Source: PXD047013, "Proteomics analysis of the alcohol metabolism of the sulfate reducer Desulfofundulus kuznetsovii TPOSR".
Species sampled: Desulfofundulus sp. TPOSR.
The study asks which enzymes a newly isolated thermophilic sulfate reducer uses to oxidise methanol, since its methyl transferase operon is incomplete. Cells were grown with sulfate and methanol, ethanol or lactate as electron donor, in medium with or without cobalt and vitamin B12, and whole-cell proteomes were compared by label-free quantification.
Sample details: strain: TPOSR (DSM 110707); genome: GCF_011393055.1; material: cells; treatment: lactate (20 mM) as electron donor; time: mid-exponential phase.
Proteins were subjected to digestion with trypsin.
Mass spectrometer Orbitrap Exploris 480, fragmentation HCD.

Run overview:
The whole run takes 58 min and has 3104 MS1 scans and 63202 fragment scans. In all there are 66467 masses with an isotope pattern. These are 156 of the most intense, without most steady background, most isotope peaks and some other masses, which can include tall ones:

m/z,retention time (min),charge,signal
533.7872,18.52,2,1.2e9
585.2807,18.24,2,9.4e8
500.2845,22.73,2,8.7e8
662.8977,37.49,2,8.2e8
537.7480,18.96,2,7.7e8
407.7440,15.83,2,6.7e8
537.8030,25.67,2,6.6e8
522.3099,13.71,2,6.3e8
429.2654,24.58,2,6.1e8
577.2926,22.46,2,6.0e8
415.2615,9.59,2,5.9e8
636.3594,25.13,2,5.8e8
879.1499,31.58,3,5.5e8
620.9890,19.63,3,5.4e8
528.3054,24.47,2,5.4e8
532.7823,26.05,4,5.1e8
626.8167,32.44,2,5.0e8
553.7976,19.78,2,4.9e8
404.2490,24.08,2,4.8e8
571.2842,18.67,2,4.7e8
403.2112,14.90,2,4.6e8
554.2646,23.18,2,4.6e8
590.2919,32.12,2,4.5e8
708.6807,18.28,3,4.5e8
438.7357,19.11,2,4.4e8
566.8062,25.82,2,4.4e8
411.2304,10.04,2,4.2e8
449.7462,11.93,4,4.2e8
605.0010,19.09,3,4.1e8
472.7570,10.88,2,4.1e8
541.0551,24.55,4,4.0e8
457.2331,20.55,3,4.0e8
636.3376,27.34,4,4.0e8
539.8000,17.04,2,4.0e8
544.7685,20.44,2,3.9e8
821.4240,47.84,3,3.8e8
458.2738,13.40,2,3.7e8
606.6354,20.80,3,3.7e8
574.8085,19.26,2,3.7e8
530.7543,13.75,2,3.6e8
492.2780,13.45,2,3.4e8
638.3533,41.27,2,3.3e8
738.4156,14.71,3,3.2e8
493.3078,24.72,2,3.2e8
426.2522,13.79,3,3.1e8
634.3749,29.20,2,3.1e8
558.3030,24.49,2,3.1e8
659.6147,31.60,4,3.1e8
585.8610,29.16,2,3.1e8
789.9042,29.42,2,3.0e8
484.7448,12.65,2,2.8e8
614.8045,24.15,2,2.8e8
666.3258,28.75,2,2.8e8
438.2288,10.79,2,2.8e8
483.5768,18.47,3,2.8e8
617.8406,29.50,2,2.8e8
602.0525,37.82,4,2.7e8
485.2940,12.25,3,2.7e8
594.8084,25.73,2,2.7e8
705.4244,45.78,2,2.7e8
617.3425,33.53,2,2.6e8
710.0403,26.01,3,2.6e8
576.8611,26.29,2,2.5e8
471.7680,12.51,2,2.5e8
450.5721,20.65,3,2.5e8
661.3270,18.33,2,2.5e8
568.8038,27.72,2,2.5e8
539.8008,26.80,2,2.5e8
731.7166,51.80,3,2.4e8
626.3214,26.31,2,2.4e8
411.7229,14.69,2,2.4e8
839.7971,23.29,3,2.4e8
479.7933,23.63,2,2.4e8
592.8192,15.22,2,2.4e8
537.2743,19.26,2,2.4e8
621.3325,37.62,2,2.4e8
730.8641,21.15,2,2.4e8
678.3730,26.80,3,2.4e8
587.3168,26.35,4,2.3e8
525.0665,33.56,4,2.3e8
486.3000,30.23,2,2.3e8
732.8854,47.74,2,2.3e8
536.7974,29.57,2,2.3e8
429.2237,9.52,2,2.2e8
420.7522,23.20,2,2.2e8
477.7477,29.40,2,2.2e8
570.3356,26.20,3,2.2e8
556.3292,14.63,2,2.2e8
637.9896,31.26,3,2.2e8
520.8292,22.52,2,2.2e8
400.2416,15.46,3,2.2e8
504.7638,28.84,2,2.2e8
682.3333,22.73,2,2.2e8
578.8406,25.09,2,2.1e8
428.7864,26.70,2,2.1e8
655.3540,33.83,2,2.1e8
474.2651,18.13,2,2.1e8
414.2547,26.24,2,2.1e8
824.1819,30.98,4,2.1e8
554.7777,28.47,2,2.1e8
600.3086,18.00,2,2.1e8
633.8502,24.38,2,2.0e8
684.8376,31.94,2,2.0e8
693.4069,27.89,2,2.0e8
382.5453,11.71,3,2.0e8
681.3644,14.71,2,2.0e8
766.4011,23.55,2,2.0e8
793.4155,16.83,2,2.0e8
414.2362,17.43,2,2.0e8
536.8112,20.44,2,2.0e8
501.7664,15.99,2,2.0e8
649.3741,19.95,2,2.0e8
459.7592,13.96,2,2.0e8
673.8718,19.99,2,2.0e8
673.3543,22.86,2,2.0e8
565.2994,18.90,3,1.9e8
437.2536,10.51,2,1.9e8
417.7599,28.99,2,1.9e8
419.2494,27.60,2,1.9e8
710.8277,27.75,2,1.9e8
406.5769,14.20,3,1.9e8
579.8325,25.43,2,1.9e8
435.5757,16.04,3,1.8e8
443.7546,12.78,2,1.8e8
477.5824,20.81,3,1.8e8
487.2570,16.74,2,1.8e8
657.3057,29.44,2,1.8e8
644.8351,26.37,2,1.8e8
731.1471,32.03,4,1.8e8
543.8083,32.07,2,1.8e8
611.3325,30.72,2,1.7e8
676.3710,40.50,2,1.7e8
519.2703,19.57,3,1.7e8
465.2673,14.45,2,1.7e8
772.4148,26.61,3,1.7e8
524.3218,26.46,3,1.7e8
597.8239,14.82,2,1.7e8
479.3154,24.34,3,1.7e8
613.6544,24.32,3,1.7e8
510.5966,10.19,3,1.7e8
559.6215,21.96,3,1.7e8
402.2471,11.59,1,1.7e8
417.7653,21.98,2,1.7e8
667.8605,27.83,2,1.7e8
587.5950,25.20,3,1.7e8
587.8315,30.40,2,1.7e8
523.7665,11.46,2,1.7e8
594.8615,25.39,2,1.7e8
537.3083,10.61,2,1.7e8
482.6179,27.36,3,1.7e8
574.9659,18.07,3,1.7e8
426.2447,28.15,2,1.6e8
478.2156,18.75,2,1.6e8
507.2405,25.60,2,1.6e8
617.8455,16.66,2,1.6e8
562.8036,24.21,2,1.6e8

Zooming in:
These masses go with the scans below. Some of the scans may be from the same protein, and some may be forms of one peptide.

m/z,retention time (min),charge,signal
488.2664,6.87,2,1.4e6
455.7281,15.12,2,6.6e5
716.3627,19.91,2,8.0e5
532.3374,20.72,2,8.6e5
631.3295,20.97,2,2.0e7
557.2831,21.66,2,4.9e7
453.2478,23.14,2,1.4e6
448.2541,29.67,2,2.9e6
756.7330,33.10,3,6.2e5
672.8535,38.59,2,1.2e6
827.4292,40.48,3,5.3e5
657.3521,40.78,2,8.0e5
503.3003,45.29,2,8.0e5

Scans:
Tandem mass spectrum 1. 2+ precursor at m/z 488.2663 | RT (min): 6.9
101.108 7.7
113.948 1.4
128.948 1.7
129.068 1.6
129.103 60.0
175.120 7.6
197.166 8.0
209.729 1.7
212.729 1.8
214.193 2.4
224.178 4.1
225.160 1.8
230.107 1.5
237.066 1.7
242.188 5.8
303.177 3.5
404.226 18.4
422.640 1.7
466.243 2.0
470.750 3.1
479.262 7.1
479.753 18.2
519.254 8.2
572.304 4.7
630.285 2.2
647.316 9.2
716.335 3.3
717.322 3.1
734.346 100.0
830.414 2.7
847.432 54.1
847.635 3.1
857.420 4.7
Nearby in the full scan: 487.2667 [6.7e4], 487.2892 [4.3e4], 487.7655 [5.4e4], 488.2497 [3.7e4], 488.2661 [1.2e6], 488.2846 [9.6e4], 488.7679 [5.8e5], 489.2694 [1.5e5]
Sequences that fit:
- KLSQDTQR (0.99)
Ion assignments:
101.108,a1
175.120,y1
214.193,a2
224.178,b2-H2O
225.160,b2-NH3
242.188,b2
303.177,y2
404.226,y3
479.262,prec-H2O++
479.753,prec-NH3++
519.254,y4
572.304,b5
630.285,y5-NH3
647.316,y5
716.335,y6-H2O
717.322,y6-NH3
734.346,y6
830.414,y7-NH3
847.432,y7

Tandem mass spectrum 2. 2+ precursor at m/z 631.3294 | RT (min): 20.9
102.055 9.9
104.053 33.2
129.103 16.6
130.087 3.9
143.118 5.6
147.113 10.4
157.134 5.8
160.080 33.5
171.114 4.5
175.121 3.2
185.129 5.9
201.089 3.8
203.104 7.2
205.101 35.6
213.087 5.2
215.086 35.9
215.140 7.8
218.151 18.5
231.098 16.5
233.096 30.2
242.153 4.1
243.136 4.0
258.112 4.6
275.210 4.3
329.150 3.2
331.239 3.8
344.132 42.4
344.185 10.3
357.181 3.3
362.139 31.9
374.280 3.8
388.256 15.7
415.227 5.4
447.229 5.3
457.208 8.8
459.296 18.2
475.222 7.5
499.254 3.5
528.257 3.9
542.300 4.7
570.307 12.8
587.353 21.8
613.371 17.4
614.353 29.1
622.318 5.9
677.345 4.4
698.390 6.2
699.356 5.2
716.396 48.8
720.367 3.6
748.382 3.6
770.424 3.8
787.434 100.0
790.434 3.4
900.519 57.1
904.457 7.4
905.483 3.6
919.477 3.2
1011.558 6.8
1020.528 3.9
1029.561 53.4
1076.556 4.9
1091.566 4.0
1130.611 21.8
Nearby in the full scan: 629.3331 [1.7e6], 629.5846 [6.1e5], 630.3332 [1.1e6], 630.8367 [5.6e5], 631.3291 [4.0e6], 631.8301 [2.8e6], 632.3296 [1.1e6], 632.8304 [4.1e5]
Sequences that fit:
- AVATELNAGPYR (0.90)
Ion assignments:
102.055,immonium E
143.118,a2
171.114,b2
175.121,y1
242.153,b3
677.345,y6
770.424,b8
790.434,y7
919.477,y8
1020.528,y9
1091.566,y10

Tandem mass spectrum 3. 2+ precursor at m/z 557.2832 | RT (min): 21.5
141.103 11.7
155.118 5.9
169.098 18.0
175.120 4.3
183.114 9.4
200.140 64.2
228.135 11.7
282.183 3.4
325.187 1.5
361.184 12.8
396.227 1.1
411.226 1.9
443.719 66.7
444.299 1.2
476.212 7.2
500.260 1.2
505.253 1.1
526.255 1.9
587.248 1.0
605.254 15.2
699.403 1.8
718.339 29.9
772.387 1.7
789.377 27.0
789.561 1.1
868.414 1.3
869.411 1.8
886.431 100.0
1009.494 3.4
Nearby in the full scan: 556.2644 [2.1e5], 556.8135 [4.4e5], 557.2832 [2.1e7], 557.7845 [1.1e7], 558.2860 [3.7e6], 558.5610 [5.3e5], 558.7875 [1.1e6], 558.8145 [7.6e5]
Sequences that fit:
- NLDEPALADR (0.90)
Ion assignments:
141.103,int(PA-CO)
169.098,int(PA)
175.120,y1
200.140,a2
228.135,b2
282.183,int(PAL)
361.184,y3
411.226,int(EPAL)
443.719,y8++
500.260,y9++
868.414,y8-H2O
869.411,y8-NH3
886.431,y8

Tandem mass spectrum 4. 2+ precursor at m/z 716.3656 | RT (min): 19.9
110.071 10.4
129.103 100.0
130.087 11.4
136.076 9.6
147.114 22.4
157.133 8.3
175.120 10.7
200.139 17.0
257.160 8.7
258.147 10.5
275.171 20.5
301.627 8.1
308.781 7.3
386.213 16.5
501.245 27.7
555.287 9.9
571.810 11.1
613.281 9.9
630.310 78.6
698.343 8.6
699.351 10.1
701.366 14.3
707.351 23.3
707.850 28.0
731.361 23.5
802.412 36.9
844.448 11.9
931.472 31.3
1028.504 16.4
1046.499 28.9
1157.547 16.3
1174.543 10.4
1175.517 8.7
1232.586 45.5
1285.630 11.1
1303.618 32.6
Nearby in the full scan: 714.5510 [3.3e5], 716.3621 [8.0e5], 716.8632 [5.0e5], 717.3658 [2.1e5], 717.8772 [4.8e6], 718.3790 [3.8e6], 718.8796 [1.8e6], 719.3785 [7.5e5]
Sequences that fit: unidentified

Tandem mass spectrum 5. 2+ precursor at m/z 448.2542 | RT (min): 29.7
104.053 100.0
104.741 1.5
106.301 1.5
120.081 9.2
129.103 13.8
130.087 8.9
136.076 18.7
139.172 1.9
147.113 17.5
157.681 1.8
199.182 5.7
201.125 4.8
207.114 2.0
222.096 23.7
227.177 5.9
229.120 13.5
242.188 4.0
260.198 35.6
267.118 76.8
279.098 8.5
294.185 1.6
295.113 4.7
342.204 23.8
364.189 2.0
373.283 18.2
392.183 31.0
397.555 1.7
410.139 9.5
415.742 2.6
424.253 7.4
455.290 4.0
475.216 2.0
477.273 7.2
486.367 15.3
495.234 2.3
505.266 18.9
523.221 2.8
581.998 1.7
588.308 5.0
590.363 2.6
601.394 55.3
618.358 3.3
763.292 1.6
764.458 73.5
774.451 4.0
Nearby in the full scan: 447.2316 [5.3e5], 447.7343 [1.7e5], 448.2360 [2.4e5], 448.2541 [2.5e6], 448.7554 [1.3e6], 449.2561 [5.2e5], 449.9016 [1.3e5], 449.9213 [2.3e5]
Sequences that fit:
- MYDIILK (0.99)
Ion assignments:
104.053,immonium M
129.103,y1-H2O
130.087,y1-NH3
136.076,immonium Y
147.113,y1
199.182,int(II-CO)
201.125,int(DI-CO)
227.177,int(II)
229.120,int(DI)
242.188,y2-H2O
260.198,y2
267.118,a2
279.098,int(YD)
295.113,b2
342.204,int(DII)
373.283,y3
392.183,int(YDI)
410.139,b3
455.290,int(DIIL)
486.367,y4
505.266,int(YDII)
523.221,b4
601.394,y5
764.458,y6

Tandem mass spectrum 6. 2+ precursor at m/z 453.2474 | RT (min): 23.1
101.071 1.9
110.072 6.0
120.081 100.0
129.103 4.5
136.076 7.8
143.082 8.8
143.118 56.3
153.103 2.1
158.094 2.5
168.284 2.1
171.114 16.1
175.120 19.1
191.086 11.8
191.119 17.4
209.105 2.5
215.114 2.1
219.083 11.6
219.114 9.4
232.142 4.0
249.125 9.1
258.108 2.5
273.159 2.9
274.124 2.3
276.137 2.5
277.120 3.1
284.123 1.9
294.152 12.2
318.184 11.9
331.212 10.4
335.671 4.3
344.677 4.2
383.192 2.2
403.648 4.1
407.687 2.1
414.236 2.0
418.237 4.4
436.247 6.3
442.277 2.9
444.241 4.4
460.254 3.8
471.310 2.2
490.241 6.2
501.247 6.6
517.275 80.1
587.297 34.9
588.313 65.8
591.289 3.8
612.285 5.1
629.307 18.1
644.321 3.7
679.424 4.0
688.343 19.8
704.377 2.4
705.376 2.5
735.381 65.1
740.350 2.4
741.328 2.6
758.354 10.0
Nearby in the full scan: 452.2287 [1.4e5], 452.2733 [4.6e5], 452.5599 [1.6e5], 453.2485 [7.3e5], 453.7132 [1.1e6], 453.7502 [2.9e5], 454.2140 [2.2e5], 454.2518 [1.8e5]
Sequences that fit:
- GLFAAGDVR (0.50)
- GIFAAGDVR (0.50)
I/L variants: identical fragment masses.
Ion assignments, taking the likeliest candidate:
120.081,immonium F
143.082,int(AA)
143.118,a2
153.103,b2-H2O
158.094,y1-NH3
171.114,b2
175.120,y1
191.119,int(FA-CO)
219.114,int(FA)
318.184,b3
444.241,prec-H2O++
460.254,b5
517.275,b6
588.313,y6
735.381,y7

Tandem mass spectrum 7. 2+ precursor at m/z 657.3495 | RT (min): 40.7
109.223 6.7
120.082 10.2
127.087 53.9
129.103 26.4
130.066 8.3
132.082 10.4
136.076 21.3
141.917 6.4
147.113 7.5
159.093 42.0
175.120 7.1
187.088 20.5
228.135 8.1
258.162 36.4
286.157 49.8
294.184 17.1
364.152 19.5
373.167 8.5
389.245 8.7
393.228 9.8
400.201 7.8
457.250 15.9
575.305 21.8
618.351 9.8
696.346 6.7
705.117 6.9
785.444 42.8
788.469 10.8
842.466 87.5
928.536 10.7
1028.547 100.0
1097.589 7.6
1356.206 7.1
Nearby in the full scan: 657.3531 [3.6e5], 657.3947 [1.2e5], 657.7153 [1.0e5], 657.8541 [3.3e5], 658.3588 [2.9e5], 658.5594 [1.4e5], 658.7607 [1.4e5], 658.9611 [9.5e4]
Sequences that fit:
- VWWGPIGEELK (0.99)
Ion assignments:
129.103,y1-H2O
147.113,y1
159.093,immonium W
258.162,a2
286.157,b2
373.167,int(WW)
389.245,y3
393.228,y7++
575.305,y5
785.444,y7
842.466,y8
1028.547,y9

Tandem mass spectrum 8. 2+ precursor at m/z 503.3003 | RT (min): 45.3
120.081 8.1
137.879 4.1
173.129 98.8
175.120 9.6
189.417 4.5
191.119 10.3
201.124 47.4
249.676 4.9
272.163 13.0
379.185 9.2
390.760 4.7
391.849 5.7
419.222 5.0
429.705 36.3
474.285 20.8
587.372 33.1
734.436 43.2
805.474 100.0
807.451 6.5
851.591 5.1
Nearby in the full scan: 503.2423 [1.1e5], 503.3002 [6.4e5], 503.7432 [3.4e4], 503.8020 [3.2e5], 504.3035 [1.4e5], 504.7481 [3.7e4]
Sequences that fit:
- SLAFLWLR (0.99)
Ion assignments:
120.081,immonium F
173.129,a2
175.120,y1
201.124,b2
272.163,b3
474.285,y3
587.372,y4
734.436,y5
805.474,y6

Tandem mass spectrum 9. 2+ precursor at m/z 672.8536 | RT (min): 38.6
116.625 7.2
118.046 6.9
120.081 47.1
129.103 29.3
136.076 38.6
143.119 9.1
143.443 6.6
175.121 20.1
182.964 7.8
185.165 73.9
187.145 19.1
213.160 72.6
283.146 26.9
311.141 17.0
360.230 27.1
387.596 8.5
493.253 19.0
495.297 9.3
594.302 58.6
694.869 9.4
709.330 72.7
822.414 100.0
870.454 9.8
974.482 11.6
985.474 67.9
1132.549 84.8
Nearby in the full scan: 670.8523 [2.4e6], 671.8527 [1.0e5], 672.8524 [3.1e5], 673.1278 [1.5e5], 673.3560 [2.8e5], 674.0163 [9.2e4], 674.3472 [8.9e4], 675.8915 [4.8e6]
Sequences that fit:
- VLFYLDTGGGFR (0.99)
Ion assignments:
120.081,immonium F
136.076,immonium Y
175.121,y1
185.165,a2
213.160,b2
283.146,int(FY-CO)
311.141,int(FY)
360.230,b3
493.253,y5
594.302,y6
709.330,y7
822.414,y8
985.474,y9
1132.549,y10

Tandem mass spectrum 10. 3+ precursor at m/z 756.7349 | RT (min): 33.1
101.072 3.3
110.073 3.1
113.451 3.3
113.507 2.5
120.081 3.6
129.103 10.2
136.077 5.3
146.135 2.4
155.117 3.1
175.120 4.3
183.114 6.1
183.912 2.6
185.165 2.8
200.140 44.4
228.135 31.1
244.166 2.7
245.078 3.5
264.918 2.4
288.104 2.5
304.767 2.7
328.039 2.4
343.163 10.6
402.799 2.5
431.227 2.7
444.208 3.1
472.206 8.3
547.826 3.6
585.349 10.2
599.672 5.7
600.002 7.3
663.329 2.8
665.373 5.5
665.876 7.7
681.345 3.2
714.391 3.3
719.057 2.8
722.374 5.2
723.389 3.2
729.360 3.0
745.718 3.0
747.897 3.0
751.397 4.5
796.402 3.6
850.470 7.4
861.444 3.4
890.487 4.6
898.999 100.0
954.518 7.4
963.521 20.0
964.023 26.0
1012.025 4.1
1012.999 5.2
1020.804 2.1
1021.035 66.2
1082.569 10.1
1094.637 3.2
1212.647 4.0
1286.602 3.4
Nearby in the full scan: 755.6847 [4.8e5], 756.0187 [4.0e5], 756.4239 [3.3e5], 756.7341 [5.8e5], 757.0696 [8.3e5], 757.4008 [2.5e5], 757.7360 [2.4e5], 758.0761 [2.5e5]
Compared with scan 3, the neutral mass is about 1154.63 Da heavier. Shared peaks include that scan's b2 and y1. Shifted by that mass, divided by the ion's charge: scan 3's y8++ to 1021.035 (y19++ here).
Sequences that fit:
- NLDEPALADRLAGAFEPQKGR (0.90)
Ion assignments:
101.072,immonium Q
120.081,immonium F
175.120,y1
200.140,a2
228.135,b2
245.078,int(DE)
343.163,b3
431.227,y7++
444.208,a4
472.206,b4
585.349,y5
665.373,y12++
665.876,y12++ isotope
714.391,y6
850.470,y16++
890.487,y17-NH3++
898.999,y17++
954.518,y18-H2O++
963.521,y18++
964.023,y18++ isotope
1012.025,y19-H2O++
1021.035,y19++

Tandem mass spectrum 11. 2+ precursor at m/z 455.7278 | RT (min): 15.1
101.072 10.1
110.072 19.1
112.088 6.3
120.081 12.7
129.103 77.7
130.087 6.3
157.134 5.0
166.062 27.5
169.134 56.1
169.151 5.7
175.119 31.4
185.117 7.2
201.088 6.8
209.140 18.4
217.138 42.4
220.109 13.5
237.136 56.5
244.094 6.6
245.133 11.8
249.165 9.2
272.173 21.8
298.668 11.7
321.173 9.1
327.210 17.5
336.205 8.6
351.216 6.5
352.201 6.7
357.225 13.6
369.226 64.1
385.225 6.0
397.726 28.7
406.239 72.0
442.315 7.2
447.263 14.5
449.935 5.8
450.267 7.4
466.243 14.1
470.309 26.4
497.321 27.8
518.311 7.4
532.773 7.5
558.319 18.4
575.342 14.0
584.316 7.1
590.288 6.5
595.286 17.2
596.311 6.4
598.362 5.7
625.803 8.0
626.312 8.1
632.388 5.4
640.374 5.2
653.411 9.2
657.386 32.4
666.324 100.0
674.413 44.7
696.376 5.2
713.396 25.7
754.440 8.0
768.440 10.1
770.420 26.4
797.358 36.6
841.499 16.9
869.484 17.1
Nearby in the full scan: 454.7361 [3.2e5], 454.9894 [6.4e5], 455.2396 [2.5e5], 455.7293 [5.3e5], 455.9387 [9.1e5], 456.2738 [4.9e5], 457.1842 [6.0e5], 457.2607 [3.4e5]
Sequences that fit:
- LMAEYQR (0.98)
Ion assignments:
101.072,immonium Q
112.088,immonium R-NH3
175.119,y1
217.138,a2
245.133,b2
466.243,y3
595.286,y4
666.324,y5
797.358,y6

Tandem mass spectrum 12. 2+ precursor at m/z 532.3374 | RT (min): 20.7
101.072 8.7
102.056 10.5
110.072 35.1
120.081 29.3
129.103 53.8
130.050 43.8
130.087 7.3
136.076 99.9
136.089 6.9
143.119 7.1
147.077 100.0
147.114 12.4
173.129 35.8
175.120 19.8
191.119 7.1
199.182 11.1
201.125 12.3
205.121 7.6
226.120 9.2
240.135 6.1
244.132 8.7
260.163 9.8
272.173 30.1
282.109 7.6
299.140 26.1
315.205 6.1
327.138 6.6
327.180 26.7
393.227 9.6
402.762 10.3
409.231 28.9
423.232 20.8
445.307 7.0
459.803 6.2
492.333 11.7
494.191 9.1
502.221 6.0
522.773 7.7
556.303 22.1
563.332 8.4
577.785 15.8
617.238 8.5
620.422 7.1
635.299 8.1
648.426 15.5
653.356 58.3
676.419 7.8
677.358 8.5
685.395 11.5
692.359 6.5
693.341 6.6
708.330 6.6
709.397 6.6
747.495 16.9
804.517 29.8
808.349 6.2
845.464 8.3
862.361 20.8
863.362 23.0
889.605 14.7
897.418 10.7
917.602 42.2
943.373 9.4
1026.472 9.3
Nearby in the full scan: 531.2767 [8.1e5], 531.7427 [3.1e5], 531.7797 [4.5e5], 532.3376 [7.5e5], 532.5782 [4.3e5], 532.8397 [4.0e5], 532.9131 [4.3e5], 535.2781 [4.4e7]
Sequences that fit:
- KLIHGVVGLQ (0.99)
Ion assignments:
101.072,immonium Q
110.072,immonium H
130.050,y1-NH3
147.077,y1
260.163,y2
393.227,int(HGVV)
402.762,b8++
492.333,b4
648.426,b6
747.495,b7
804.517,b8
889.605,a9
917.602,b9

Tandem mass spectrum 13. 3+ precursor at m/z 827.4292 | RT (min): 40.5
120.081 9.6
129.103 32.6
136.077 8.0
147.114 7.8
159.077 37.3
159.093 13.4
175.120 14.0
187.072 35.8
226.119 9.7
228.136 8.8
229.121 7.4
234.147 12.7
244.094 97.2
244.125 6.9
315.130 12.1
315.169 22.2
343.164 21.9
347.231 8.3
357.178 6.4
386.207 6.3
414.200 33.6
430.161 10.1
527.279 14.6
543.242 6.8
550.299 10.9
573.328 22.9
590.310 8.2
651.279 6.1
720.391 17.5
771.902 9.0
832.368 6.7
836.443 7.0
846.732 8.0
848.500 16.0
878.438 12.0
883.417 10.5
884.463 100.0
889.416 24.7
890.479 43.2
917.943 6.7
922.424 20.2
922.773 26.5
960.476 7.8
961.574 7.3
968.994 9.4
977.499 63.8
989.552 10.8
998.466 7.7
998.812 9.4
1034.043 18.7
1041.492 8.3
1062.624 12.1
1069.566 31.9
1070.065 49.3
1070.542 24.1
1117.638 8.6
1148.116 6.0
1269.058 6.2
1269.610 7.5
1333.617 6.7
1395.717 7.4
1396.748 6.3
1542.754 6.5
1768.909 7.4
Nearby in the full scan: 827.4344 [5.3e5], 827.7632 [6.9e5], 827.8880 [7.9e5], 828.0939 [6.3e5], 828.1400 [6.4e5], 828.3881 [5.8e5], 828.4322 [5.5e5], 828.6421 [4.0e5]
Sequences that fit:
- DAGVAIWPQFYDKVPKDFIDR (0.99)
Ion assignments:
120.081,immonium F
136.077,immonium Y
159.077,a2
159.093,immonium W
175.120,y1
187.072,b2
226.119,int(PQ)
228.136,int(AGV)
229.121,int(ID)
244.094,b3
315.169,a4
343.164,b4
386.207,y3-NH3
414.200,b5
527.279,b6
550.299,y4
651.279,int(PQFYD)
771.902,y12++
884.463,y14++
890.479,y7
968.994,y15-NH3++
977.499,y15++
989.552,y8
1034.043,y16++
1069.566,y17++
1070.065,y17++ isotope
1117.638,y9
1395.717,y11

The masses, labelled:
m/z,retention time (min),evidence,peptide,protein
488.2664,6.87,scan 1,KLSQDTQR,Methyl-accepting chemotaxis protein (MCP) signalling domain-containing protein (A0A1M6MTV6)
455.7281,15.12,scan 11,LMAEYQR,tRNA (Adenine22-N1)-methyltransferase (A0A1M6M861)
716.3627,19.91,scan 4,unlabelled,-
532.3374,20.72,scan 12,KLIHGVVGLQ,Pyrimidine-nucleoside phosphorylase (A0A1M6I886)
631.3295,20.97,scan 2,AVATELNAGPYR,tRNA (Adenine22-N1)-methyltransferase (A0A1M6M861)
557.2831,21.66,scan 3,NLDEPALADR,dacA
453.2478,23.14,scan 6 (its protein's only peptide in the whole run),GLFAAGDVR (I or L uncertain),Thioredoxin reductase (A0A1M6DIU9) (rests on one peptide)
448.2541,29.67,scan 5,MYDIILK,Pyrimidine-nucleoside phosphorylase (A0A1M6I886)
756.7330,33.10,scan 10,NLDEPALADRLAGAFEPQKGR,dacA
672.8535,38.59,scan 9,VLFYLDTGGGFR,DctP family TRAP transporter solute-binding subunit (A0A6N7IM54)
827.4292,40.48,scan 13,DAGVAIWPQFYDKVPKDFIDR,DctP family TRAP transporter solute-binding subunit (A0A6N7IM54)
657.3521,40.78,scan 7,VWWGPIGEELK,DctP family TRAP transporter solute-binding subunit (A0A6N7IM54)
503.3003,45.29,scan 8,SLAFLWLR,dacA

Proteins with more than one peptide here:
- Scans 2 and 11: 2 peptides of tRNA (Adenine22-N1)-methyltransferase (SAMN02745219_03361, A0A1M6M861, Desulfofundulus thermosubterraneus). These scans cover residues 43-54 and 189-195 of its 230 residues.
- Scans 3, 8 and 10: 3 peptides of Diadenylate cyclase (dacA, A0A1M6E4L7, Desulfofundulus thermosubterraneus). These scans cover residues 243-271 of its 273 residues.
- Scans 5 and 12: 2 peptides of Pyrimidine-nucleoside phosphorylase (SAMN02745219_02242, A0A1M6I886, Desulfofundulus thermosubterraneus). These scans cover residues 3-9 and 427-436 of its 444 residues.
- Scans 7, 9 and 13: 3 peptides of DctP family TRAP transporter solute-binding subunit (GFC01_00345, A0A6N7IM54, Desulfofundulus thermobenzoicus). These scans cover residues 152-162, 173-184 and 338-358 of its 364 residues.